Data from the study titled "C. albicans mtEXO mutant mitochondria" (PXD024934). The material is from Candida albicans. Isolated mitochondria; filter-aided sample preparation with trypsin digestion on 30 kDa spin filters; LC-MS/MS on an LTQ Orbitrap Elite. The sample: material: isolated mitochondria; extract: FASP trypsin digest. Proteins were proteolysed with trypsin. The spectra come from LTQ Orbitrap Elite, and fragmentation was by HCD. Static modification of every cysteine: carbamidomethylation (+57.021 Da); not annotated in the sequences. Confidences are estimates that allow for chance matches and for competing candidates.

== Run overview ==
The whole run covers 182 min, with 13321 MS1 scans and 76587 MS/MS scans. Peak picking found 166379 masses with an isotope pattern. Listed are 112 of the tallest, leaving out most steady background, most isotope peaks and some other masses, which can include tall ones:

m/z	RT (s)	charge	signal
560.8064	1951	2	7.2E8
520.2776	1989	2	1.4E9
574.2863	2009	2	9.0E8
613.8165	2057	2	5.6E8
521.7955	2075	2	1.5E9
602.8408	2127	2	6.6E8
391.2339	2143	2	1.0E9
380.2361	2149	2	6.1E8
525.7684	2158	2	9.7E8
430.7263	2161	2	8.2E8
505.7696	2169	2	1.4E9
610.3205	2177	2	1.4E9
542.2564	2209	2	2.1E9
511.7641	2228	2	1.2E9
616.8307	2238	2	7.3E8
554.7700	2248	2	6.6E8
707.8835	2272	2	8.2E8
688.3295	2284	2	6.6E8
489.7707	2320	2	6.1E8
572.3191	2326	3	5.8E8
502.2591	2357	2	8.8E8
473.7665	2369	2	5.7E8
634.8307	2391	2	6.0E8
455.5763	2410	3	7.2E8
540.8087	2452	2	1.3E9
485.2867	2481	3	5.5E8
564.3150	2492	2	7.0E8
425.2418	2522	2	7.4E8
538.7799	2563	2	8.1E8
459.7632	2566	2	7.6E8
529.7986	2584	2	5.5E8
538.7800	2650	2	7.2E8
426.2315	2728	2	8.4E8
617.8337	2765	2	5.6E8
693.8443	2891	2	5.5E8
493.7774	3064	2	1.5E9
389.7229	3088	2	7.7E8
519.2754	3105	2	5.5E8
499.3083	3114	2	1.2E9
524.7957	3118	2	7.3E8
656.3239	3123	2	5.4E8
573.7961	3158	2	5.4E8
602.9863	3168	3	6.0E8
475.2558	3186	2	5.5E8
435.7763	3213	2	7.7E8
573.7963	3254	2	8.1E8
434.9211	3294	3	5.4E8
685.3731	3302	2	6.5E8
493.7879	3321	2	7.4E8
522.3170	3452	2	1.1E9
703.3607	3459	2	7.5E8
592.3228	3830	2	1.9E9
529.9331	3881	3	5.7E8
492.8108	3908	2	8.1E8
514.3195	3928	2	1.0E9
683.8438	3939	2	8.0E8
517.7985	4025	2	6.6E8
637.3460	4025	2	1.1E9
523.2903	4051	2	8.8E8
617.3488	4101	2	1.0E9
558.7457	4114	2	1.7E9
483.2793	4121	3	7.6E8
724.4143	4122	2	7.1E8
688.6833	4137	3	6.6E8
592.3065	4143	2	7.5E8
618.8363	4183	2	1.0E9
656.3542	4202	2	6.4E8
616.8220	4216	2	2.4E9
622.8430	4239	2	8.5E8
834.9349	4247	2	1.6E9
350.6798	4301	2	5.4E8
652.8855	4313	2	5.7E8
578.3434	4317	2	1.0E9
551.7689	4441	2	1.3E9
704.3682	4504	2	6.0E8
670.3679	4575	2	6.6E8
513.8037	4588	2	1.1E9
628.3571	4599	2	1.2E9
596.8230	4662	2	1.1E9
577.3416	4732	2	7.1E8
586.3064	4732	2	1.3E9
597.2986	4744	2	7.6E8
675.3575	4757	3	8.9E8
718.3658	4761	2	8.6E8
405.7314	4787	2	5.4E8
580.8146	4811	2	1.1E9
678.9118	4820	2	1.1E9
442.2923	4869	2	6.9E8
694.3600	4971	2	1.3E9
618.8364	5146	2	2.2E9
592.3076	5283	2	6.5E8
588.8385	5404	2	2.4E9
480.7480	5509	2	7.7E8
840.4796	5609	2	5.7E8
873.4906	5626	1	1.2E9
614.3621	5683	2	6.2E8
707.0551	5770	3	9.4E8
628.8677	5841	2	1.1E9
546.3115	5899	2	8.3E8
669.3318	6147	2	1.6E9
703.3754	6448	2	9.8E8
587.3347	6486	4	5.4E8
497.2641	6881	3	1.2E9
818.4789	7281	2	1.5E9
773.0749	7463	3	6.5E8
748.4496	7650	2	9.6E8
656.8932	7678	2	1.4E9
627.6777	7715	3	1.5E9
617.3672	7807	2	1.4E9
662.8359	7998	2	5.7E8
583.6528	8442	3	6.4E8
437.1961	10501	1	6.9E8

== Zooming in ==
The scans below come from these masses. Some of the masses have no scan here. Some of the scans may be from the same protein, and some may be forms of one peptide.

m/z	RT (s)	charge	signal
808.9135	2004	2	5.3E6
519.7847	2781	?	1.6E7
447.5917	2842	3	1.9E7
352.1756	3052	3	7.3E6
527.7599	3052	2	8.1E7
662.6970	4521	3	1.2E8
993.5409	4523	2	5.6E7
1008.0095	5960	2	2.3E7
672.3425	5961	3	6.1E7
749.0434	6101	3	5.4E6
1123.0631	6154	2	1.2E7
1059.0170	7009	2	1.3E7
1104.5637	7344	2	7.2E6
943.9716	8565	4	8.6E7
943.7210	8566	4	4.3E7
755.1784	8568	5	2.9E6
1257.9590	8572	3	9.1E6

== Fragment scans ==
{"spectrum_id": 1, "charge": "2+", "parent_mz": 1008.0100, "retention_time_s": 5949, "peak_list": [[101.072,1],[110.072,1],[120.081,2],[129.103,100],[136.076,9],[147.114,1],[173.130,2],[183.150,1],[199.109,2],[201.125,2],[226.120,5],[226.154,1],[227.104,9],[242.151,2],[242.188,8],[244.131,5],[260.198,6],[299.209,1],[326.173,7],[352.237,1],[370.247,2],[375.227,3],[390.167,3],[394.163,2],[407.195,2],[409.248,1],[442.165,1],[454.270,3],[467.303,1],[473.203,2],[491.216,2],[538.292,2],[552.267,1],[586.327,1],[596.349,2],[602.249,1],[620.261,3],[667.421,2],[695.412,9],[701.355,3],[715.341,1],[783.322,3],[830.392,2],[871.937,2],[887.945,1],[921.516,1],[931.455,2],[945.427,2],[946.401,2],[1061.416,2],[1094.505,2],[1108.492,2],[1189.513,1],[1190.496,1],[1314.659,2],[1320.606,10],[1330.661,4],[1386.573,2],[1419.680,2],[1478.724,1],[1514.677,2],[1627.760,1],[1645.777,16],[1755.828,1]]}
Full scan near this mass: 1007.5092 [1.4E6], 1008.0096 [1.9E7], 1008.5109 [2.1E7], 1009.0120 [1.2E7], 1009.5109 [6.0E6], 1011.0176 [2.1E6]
Peptide call: AGLKPEVPEYTEYYDKL, high
Source protein: Elongation factor 2 (EFT2, Q5A0M4)
Peaks accounted for:
- a2, 101.07
- imm Y, 136.08
- b3, 242.15
- y2-H2O, 242.19
- y2, 260.20
- int. GLK, 299.21
- int. PEV, 326.17
- b4-H2O, 352.24
- b4, 370.25
- y3, 375.23
- int. PEY, 390.17
- int. EYT, 394.16
- int. YDK, 407.20
- int. YYD, 442.17
- int. KPEV, 454.27
- b5, 467.30
- int. PEYT, 491.22
- y4, 538.29
- int. PEVPE, 552.27
- b6, 596.35
- int. PEYTE, 620.26
- a7, 667.42
- b7, 695.41
- y5, 701.36
- int. PEYTEY, 783.32
- y6, 830.39
- b9, 921.52
- y7, 931.46
- y8, 1094.51
- b12, 1314.66
- y10, 1320.61
- y11, 1419.68
- y13-H2O, 1627.76
- y13, 1645.78
- b15, 1755.83

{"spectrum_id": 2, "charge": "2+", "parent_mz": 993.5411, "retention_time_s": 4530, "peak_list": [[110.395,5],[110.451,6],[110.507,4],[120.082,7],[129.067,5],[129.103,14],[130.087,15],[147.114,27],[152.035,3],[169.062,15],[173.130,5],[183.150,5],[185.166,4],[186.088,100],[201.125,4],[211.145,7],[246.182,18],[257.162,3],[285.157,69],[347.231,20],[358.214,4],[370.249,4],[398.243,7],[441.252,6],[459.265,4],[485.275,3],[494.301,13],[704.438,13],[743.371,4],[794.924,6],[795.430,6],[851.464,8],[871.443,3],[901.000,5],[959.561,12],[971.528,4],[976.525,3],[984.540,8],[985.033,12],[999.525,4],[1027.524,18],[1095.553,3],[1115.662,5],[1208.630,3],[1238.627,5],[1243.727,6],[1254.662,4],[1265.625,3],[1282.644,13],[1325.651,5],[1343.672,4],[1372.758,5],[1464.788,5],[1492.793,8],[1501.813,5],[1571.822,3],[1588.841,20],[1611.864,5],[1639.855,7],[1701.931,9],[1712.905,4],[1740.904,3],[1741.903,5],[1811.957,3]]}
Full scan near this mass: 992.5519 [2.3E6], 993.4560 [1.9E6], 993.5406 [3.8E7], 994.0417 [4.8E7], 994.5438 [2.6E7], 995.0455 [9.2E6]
Peptide call: GQVISEEQRPGTPLFTVK, high
Source protein: Elongation factor 2 (EFT2, Q5A0M4)
Peaks accounted for:
- imm F, 120.08
- y1-H2O, 129.10
- y1-NH3, 130.09
- y1, 147.11
- b2-NH3, 169.06
- int. IS-CO, 173.13
- int. PL-CO, 183.15
- b2, 186.09
- int. IS, 201.13
- int. PL, 211.15
- y2, 246.18
- a3, 257.16
- b3, 285.16
- y3, 347.23
- int. PLF, 358.21
- a4, 370.25
- b4, 398.24
- int. TPLF, 459.27
- b5, 485.28
- y4, 494.30
- y6, 704.44
- y14^2+, 794.92
- y14^2+ iso1, 795.43
- y15^2+, 851.46
- y16^2+, 901.00
- y9, 959.56
- precursor-H2O^2+, 984.54
- precursor-NH3^2+, 985.03
- a9, 999.53
- b9, 1027.52
- y10, 1115.66
- y11, 1243.73
- b12-NH3, 1265.63
- b12, 1282.64
- y12, 1372.76
- a14, 1464.79
- b14, 1492.79
- y13, 1501.81
- y14-NH3, 1571.82
- y14, 1588.84
- a15, 1611.86
- b15, 1639.86
- y15, 1701.93
- a16, 1712.91
- b16, 1740.90
- b16 iso1, 1741.90

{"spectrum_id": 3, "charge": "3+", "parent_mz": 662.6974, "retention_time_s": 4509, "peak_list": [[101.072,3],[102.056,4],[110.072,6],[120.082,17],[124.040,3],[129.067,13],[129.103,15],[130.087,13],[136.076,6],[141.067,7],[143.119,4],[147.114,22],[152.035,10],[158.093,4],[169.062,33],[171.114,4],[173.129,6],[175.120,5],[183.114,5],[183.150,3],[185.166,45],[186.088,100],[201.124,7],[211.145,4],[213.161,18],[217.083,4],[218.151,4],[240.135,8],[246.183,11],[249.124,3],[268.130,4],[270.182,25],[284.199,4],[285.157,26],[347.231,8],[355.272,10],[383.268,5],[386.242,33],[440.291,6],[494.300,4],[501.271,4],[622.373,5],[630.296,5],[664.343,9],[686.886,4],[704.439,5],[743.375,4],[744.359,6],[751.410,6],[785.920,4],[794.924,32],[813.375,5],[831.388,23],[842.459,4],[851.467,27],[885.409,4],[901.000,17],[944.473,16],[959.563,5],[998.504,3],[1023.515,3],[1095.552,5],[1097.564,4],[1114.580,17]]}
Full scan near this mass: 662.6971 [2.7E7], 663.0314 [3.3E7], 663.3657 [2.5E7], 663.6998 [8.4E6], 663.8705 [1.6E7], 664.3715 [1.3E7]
Same neutral mass as scan 2, in a different charge state and at about the same time. The peaks in common include scan 2's y2, y3, y4, y6, y9, y14^2+, y15^2+ and y16^2+.
Peptide call: GQVISEEQRPGTPLFTVK, high
Source protein: Elongation factor 2 (EFT2, Q5A0M4)
Peaks accounted for:
- imm Q, 101.07
- imm E, 102.06
- imm F, 120.08
- y1-H2O, 129.10
- y1-NH3, 130.09
- y1, 147.11
- a2, 158.09
- b2-NH3, 169.06
- int. IS-CO, 173.13
- int. IS-H2O, 183.11
- int. PL-CO, 183.15
- int. VI-CO, 185.17
- b2, 186.09
- int. IS, 201.12
- int. PL, 211.15
- int. VI, 213.16
- int. SE, 217.08
- y2, 246.18
- int. FT, 249.12
- b3-NH3, 268.13
- b3, 285.16
- y3, 347.23
- y4, 494.30
- y12^2+, 686.89
- y6, 704.44
- y13^2+, 751.41
- y14-H2O^2+, 785.92
- y14^2+, 794.92
- y15-H2O^2+, 842.46
- y15^2+, 851.47
- y16^2+, 901.00
- y9, 959.56

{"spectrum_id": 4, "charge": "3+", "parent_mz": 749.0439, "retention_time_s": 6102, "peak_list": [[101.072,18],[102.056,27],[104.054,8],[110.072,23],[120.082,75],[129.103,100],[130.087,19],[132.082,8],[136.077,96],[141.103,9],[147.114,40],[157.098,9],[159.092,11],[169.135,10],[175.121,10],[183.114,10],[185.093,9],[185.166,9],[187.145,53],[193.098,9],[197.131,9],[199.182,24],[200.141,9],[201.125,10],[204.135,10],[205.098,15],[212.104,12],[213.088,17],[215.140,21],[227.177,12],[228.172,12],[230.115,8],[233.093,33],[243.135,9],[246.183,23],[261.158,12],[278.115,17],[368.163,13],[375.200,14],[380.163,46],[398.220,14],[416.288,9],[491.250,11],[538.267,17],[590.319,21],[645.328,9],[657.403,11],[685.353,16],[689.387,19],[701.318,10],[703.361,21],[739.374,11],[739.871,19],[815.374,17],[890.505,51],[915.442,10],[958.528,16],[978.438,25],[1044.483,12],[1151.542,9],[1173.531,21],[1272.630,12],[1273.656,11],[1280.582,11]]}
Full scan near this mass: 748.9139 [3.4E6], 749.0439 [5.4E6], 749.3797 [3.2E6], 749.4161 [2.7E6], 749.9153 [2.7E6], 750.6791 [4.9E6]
Peptide call: KIWCFGPDGNGPNLVVDQTK, low
Source protein: Elongation factor 2 (EFT2, Q5A0M4), if the peptide is right
Peaks accounted for:
- imm Q, 101.07
- imm F, 120.08
- y1-H2O, 129.10
- y1-NH3, 130.09
- y1, 147.11
- imm W, 159.09
- y4, 491.25
- y5, 590.32
- y6, 689.39

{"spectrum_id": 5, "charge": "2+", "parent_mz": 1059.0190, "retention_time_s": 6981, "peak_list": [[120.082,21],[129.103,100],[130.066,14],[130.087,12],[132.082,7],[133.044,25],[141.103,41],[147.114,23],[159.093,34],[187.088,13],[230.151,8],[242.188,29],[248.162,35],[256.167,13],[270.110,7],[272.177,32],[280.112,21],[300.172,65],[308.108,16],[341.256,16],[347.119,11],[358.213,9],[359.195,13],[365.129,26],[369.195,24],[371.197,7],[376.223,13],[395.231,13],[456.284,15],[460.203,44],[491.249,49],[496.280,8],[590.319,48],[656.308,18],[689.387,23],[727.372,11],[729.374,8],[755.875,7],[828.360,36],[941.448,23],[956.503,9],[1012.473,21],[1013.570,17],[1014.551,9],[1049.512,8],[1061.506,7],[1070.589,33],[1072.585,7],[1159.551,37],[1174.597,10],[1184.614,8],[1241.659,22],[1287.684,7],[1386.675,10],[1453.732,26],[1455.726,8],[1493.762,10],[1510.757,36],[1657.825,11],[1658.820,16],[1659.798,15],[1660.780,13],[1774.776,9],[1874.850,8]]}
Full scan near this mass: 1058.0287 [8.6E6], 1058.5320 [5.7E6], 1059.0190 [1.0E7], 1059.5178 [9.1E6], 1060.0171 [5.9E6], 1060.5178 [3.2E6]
Peptide call: IWCFGPDGNGPNLVVDQTK, high
Source protein: Elongation factor 2 (EFT2, Q5A0M4)
Peaks accounted for:
- imm F, 120.08
- y1-H2O, 129.10
- y1-NH3, 130.09
- imm C(cam), 133.04
- y1, 147.11
- imm W, 159.09
- y2-H2O, 230.15
- y2, 248.16
- int. GPD, 270.11
- a2, 272.18
- int. CF-CO, 280.11
- b2, 300.17
- int. CF, 308.11
- int. WC, 347.12
- y3-H2O, 358.21
- y3-NH3, 359.20
- int. CFG, 365.13
- y3, 376.22
- b3, 460.20
- y4, 491.25
- y5, 590.32
- y6, 689.39
- y14^2+, 727.37
- y9, 1013.57
- y10, 1070.59
- y12, 1241.66
- y14, 1453.73
- y15, 1510.76
- y16, 1657.83
- y16 iso1, 1658.82
Another precursor seems to contribute: LKVDGTDNIFALGDCTFTK/2 at m/z 1058.02, with b2 242.19, b3 341.26, y3 395.23, b4 456.28, y4 496.28, y5 656.31, y7 828.36, y8 941.45, y10 1159.55, y12 1386.68

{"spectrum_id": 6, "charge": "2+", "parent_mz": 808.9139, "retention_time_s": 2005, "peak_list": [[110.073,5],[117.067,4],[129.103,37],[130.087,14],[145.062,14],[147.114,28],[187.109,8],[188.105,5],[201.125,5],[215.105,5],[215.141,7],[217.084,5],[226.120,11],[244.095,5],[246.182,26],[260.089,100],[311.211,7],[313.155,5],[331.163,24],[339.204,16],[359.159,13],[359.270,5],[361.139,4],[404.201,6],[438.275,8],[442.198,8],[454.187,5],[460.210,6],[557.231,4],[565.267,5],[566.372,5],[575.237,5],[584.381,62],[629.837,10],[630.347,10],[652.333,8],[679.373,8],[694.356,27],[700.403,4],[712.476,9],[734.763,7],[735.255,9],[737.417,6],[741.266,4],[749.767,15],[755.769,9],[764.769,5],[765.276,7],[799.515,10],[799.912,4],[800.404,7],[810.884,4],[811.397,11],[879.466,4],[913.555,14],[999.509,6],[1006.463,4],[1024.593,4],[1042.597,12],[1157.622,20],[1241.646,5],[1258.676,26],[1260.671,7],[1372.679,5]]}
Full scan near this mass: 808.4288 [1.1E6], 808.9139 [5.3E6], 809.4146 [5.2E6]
Peptide call: SGDVTDENSKPGAIVK, high
Source protein: Elongation factor 2 (EFT2, Q5A0M4)
Peaks accounted for:
- a2, 117.07
- y1-H2O, 129.10
- y1-NH3, 130.09
- b2, 145.06
- y1, 147.11
- int. DV-CO, 187.11
- int. VT, 201.13
- int. DV, 215.11
- int. TD, 217.08
- int. PGA, 226.12
- int. EN, 244.10
- y2, 246.18
- b3, 260.09
- a4, 331.16
- int. PGAI, 339.20
- b4, 359.16
- y3, 359.27
- int. PGAIV, 438.28
- b5-H2O, 442.20
- b5, 460.21
- b6-H2O, 557.23
- b6, 575.24
- y6, 584.38
- y12^2+, 629.84
- y13^2+, 679.37
- y7, 712.48
- y8, 799.52
- precursor-H2O^2+, 799.91
- precursor-NH3^2+, 800.40
- y9, 913.56
- y10-H2O, 1024.59
- y10, 1042.60
- y11, 1157.62
- y12-NH3, 1241.65
- y12, 1258.68

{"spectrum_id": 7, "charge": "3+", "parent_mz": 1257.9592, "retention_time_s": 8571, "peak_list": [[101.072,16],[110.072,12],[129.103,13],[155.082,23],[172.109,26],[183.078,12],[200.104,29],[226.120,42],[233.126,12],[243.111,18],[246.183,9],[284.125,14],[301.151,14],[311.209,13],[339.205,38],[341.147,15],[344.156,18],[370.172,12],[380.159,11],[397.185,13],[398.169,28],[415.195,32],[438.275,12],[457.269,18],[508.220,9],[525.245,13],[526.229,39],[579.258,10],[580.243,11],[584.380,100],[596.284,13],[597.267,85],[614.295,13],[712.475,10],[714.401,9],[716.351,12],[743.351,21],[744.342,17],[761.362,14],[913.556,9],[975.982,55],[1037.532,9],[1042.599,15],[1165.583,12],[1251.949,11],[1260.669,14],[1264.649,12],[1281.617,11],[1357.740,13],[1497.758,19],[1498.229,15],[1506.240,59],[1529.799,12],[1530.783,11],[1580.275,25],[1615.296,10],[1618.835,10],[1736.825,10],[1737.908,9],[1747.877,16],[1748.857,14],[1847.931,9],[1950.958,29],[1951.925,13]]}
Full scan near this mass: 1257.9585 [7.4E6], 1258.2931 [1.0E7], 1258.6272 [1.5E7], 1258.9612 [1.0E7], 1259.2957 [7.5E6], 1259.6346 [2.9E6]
Compared with scan 6, the neutral mass is about 2155.04 Da heavier. Recurring here: scan 6's y2, y6, y7, y9 and y10.
Peptide call: QATGGQAFPQLIFDHWQVMSGDVTDENSKPGAIVK, fairly high
Source protein: Elongation factor 2 (EFT2, Q5A0M4)
Peaks accounted for:
- a1, 101.07
- imm H, 110.07
- y1-H2O, 129.10
- int. PG, 155.08
- a2, 172.11
- b2-NH3, 183.08
- b2, 200.10
- int. PQ, 226.12
- int. GGQ, 243.11
- y2, 246.18
- b3-NH3, 284.13
- b3, 301.15
- int. PQL, 339.21
- b4-NH3, 341.15
- int. TGGQ, 344.16
- b5-H2O, 397.19
- b5-NH3, 398.17
- b5, 415.20
- int. PGAIV, 438.28
- y9^2+, 457.27
- b6-H2O, 525.25
- b6-NH3, 526.23
- y6, 584.38
- b7-H2O, 596.28
- b7-NH3, 597.27
- b7, 614.30
- y7, 712.48
- b8-H2O, 743.35
- b8-NH3, 744.34
- b8, 761.36
- y9, 913.56
- y10, 1042.60
- precursor-H2O^3+, 1251.95
- y13, 1357.74
- y27-NH3^2+, 1497.76
- y27^2+, 1506.24
- y15, 1529.80
- y29^2+, 1615.30
- y17, 1747.88

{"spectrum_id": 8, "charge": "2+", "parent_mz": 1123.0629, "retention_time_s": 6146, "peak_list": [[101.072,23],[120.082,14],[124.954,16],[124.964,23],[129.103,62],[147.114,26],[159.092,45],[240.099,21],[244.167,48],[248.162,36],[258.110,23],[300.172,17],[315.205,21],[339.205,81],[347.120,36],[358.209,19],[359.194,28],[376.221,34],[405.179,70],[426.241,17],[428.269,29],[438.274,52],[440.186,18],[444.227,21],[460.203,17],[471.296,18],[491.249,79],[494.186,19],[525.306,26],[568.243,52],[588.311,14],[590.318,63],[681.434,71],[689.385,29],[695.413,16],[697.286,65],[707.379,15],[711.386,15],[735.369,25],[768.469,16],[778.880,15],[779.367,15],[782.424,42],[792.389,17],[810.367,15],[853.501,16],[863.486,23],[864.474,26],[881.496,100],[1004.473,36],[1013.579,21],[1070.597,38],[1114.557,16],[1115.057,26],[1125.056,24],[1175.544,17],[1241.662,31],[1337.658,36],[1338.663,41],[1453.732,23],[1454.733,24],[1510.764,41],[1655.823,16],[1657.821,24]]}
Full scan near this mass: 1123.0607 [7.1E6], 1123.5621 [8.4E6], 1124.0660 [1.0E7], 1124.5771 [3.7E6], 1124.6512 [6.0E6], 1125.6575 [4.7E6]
Compared with scan 5, the neutral mass is about 128.09 Da heavier. The peaks in common include scan 5's y5, y6, y9, y10, y12, y14, y15 and y16. Shifted by that mass: scan 5's b2 to 428.27 (b3 here).
Peptide call: KIWCFGPDGNGPNLVVDQTK, high
Source protein: Elongation factor 2 (EFT2, Q5A0M4)
Peaks accounted for:
- imm Q, 101.07
- imm F, 120.08
- y1-H2O, 129.10
- y1, 147.11
- imm W, 159.09
- y2, 248.16
- y3-H2O, 358.21
- y3-NH3, 359.19
- y3, 376.22
- b3, 428.27
- int. IWC, 460.20
- y4, 491.25
- int. WCF, 494.19
- b4, 588.31
- y5, 590.32
- y6, 689.39
- a5, 707.38
- b5, 735.37
- b14^2+, 778.88
- b6, 792.39
- b8, 1004.47
- y9, 1013.58
- y10, 1070.60
- precursor-NH3^2+, 1114.56
- precursor-NH3^2+ iso1, 1115.06
- b10, 1175.54
- y12, 1241.66
- y13-H2O, 1338.66
- y14, 1453.73
- y14 iso1, 1454.73
- y15, 1510.76
- b15, 1655.82
- y16, 1657.82

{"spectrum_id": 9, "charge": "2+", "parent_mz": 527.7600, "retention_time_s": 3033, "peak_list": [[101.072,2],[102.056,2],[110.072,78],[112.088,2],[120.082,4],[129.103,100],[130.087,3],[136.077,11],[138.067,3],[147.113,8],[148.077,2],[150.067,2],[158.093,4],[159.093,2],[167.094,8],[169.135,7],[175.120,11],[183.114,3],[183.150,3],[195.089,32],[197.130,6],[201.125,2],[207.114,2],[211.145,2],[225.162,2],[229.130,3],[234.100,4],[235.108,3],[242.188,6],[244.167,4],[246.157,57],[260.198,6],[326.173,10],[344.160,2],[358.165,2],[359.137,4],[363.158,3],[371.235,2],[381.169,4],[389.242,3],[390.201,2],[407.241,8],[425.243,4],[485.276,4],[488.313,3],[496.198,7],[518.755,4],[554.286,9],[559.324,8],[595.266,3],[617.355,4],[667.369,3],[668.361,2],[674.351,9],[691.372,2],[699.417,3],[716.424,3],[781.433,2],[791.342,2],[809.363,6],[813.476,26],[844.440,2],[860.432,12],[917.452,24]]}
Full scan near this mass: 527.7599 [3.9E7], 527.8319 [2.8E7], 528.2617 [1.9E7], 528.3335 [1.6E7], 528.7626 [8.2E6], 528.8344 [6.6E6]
Peptide call: HGWDVVDAR, high
Source protein: Elongation factor 2 (EFT2, Q5A0M4)
Peaks accounted for:
- imm H, 110.07
- imm R-NH3, 112.09
- y1-NH3, 158.09
- imm W, 159.09
- a2, 167.09
- y1, 175.12
- b2, 195.09
- y2-NH3, 229.13
- y2, 246.16
- y3-NH3, 344.16
- int. GWD, 359.14
- b3-H2O, 363.16
- b3, 381.17
- b4, 496.20
- precursor-H2O^2+, 518.76
- y5, 559.32
- b5, 595.27
- y6, 674.35
- b7, 809.36
- y7, 860.43
- y8, 917.45

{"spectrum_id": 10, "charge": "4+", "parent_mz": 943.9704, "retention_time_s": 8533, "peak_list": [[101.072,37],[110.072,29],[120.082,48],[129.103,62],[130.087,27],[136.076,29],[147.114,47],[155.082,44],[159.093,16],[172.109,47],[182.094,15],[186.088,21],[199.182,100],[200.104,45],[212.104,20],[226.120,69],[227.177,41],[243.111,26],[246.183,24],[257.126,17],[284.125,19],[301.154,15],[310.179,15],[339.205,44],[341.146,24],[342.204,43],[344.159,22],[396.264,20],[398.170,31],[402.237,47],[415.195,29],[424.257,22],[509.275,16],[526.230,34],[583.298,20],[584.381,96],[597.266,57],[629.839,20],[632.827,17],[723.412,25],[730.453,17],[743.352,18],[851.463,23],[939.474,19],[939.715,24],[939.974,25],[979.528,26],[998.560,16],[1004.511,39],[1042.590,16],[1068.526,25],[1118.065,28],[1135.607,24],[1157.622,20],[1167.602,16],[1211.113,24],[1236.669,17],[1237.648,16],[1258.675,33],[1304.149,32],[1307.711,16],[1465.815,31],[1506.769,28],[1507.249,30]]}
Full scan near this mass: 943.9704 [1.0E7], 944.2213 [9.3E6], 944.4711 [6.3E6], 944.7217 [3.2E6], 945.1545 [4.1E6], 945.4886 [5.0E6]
Peptide call: QATGGQAFPQLIFDHWQVMSGDVTDENSKPGAIVK at M+1, medium
Source protein: Elongation factor 2 (EFT2, Q5A0M4), if the peptide is right
Peaks accounted for:
- a1, 101.07
- imm H, 110.07
- imm F, 120.08
- y1-H2O, 129.10
- y1-NH3, 130.09
- y1, 147.11
- int. PG, 155.08
- imm W, 159.09
- a2, 172.11
- b2-H2O, 182.09
- int. GQ, 186.09
- int. LI-CO, 199.18
- b2, 200.10
- int. PQ, 226.12
- int. LI, 227.18
- int. GGQ, 243.11
- y2, 246.18
- int. GQA, 257.13
- b3-NH3, 284.13
- b3, 301.15
- int. PQL, 339.21
- b4-NH3, 341.15
- int. TGGQ, 344.16
- b5-NH3, 398.17
- b5, 415.20
- b6-NH3, 526.23
- y17^3+, 583.30
- y6, 584.38
- b7-NH3, 597.27
- y12^2+, 629.84
- b8-H2O, 743.35
- precursor-NH3^4+, 939.47
- y27^3+, 1004.51
- y10, 1042.59
- y11, 1157.62
- y12, 1258.68

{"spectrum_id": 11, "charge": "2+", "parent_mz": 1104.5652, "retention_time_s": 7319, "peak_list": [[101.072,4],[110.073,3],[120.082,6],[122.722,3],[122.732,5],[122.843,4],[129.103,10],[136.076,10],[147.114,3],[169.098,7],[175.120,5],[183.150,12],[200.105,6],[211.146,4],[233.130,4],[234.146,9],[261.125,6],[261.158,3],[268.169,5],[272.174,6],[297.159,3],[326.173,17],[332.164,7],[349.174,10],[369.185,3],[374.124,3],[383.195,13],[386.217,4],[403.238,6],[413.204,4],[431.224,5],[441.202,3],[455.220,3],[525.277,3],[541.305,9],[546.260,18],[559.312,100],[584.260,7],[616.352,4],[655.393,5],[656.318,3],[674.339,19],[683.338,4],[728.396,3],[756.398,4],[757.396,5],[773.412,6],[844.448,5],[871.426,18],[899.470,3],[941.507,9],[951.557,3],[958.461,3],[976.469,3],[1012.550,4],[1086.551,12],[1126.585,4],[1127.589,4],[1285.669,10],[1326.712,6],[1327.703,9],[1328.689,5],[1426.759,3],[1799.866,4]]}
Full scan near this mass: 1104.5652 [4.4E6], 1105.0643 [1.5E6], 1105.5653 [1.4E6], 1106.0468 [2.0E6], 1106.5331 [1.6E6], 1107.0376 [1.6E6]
Peptide call: AQPIDEEVSLDIENGVINPR, fairly high
Source protein: Elongation factor 2 (EFT2, Q5A0M4)
Peaks accounted for:
- imm Q, 101.07
- y1, 175.12
- b2, 200.11
- y2, 272.17
- b3, 297.16
- y3, 386.22
- b5, 525.28
- y6, 655.39
- y10, 1126.59
- y10 iso1, 1127.59
- y12, 1326.71

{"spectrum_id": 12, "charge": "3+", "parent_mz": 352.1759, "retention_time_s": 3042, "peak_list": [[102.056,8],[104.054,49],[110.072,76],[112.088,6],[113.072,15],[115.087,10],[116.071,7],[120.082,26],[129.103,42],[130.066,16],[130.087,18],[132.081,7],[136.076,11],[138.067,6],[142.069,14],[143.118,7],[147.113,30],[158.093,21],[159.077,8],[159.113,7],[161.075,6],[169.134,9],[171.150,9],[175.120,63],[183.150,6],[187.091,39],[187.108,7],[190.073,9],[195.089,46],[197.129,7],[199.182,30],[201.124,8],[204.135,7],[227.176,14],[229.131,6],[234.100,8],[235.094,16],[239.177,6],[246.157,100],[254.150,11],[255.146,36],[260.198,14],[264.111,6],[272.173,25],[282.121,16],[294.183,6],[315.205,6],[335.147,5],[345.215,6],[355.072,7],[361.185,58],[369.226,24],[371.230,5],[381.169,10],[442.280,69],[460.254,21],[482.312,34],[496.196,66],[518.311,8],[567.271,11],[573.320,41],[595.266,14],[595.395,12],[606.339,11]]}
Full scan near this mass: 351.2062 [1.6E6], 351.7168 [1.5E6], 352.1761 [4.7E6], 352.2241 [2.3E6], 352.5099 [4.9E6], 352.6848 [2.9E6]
The same neutral mass as scan 9, in a different charge state and at about the same time. The peaks in common include scan 9's b2, b3, b4, b5, y1 and y2.
Peptide call: HGWDVVDAR, high
Source protein: Elongation factor 2 (EFT2, Q5A0M4)
Peaks accounted for:
- imm H, 110.07
- imm R-NH3, 112.09
- y1-NH3, 158.09
- y1, 175.12
- b2, 195.09
- y2-NH3, 229.13
- y2, 246.16
- y3, 361.19
- b3, 381.17
- y4, 460.25
- b4, 496.20
- a5, 567.27
- b5, 595.27

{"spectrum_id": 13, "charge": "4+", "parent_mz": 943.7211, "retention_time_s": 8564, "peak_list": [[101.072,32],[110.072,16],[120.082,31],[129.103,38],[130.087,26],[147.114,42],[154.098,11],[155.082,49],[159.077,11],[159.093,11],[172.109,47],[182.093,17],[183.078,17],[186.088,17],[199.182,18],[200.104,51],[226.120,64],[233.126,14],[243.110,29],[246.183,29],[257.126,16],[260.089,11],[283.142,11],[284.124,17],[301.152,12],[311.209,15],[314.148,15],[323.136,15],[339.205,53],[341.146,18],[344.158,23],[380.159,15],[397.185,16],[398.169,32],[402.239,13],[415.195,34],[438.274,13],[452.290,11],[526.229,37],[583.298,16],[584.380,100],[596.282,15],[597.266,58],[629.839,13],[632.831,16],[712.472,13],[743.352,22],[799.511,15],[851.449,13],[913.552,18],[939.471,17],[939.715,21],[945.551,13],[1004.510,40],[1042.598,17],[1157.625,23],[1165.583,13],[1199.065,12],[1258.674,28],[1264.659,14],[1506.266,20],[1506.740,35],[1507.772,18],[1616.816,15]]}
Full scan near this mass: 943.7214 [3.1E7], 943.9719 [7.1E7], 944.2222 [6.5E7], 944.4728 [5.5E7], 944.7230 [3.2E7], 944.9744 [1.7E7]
The same neutral mass as scan 7, at another charge and at about the same time. The peaks in common include that scan's b3, b5, y2, y6, y7, y9, y10 and y27^2+.
Peptide call: QATGGQAFPQLIFDHWQVMSGDVTDENSKPGAIVK, fairly high
Source protein: Elongation factor 2 (EFT2, Q5A0M4)
Peaks accounted for:
- a1, 101.07
- imm H, 110.07
- imm F, 120.08
- y1-H2O, 129.10
- y1-NH3, 130.09
- y1, 147.11
- int. PG, 155.08
- int. TG, 159.08
- imm W, 159.09
- a2, 172.11
- b2-H2O, 182.09
- b2-NH3, 183.08
- int. GQ, 186.09
- b2, 200.10
- int. PQ, 226.12
- int. GGQ, 243.11
- y2, 246.18
- int. GQA, 257.13
- int. SGD, 260.09
- b3-H2O, 283.14
- b3-NH3, 284.12
- b3, 301.15
- int. GGQA, 314.15
- int. PQL, 339.21
- b4-NH3, 341.15
- int. TGGQ, 344.16
- b5-H2O, 397.19
- b5-NH3, 398.17
- b5, 415.20
- int. PGAIV, 438.27
- int. PQLI, 452.29
- b6-NH3, 526.23
- y17^3+, 583.30
- y6, 584.38
- b7-H2O, 596.28
- b7-NH3, 597.27
- y12^2+, 629.84
- y7, 712.47
- b8-H2O, 743.35
- y8, 799.51
- y9, 913.55
- precursor-NH3^4+, 939.47
- precursor-NH3^4+ iso1, 939.72
- y27^3+, 1004.51
- y10, 1042.60
- y11, 1157.63
- b22-H2O^2+, 1199.07
- y12, 1258.67
- y27^2+, 1506.27
- y16, 1616.82

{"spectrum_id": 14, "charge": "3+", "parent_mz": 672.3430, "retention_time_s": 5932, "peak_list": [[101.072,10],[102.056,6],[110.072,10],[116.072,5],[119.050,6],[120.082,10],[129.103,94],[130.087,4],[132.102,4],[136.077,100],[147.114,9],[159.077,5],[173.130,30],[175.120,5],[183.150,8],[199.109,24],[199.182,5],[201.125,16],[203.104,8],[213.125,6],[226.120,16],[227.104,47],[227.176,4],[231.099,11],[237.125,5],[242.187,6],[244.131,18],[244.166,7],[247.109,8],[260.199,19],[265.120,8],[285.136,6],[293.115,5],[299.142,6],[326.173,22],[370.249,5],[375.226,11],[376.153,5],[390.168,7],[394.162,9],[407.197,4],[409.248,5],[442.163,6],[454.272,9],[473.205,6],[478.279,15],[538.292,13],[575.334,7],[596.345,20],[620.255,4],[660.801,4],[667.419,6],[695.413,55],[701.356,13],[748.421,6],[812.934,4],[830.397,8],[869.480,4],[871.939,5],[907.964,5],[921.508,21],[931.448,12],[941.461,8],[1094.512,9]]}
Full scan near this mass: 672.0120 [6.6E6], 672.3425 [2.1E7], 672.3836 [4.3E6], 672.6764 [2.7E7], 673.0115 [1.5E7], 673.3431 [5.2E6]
The same neutral mass as scan 1, at another charge and at about the same time. Shared peaks include that scan's b9, y2, y3, y4, y5, y6, y7 and y8.
Peptide call: AGLKPEVPEYTEYYDKL, high
Source protein: Elongation factor 2 (EFT2, Q5A0M4)
Peaks accounted for:
- a2, 101.07
- imm E, 102.06
- y1, 132.10
- imm Y, 136.08
- y2-H2O, 242.19
- y2, 260.20
- int. PEV, 326.17
- b4, 370.25
- y3, 375.23
- int. EYT-H2O, 376.15
- int. PEY, 390.17
- int. EYT, 394.16
- int. YDK, 407.20
- int. YYD, 442.16
- int. KPEV, 454.27
- y4, 538.29
- b6, 596.35
- y10^2+, 660.80
- a7, 667.42
- b7, 695.41
- y5, 701.36
- y6, 830.40
- b9, 921.51
- y7, 931.45
- y8, 1094.51

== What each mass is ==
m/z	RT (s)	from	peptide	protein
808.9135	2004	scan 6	SGDVTDENSKPGAIVK	EFT2
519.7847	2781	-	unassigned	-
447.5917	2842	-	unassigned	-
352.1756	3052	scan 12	HGWDVVDAR	EFT2
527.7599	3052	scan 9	HGWDVVDAR	EFT2
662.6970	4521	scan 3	GQVISEEQRPGTPLFTVK	EFT2
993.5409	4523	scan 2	GQVISEEQRPGTPLFTVK	EFT2
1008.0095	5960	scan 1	AGLKPEVPEYTEYYDKL	EFT2
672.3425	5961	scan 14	AGLKPEVPEYTEYYDKL	EFT2
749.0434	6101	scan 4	KIWCFGPDGNGPNLVVDQTK (uncertain)	EFT2, if the peptide is right
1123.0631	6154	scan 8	KIWCFGPDGNGPNLVVDQTK	EFT2
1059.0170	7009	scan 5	IWCFGPDGNGPNLVVDQTK	EFT2
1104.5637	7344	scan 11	AQPIDEEVSLDIENGVINPR	EFT2
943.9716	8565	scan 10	QATGGQAFPQLIFDHWQVMSGDVTDENSKPGAIVK at M+1 (uncertain)	EFT2, if the peptide is right
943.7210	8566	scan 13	QATGGQAFPQLIFDHWQVMSGDVTDENSKPGAIVK	EFT2
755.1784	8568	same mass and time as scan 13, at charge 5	QATGGQAFPQLIFDHWQVMSGDVTDENSKPGAIVK	EFT2
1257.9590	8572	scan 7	QATGGQAFPQLIFDHWQVMSGDVTDENSKPGAIVK	EFT2

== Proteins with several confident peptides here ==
- Scans 1, 2, 3, 5, 6, 7, 8, 9, 11, 12, 13 and 14: 8 peptides of Elongation factor 2 (EFT2, Q5A0M4). These scans cover residues 590-609, 623-651, 752-769, 786-820 and 826-842 of its 842 residues. Scans 4 and 10 may belong here too.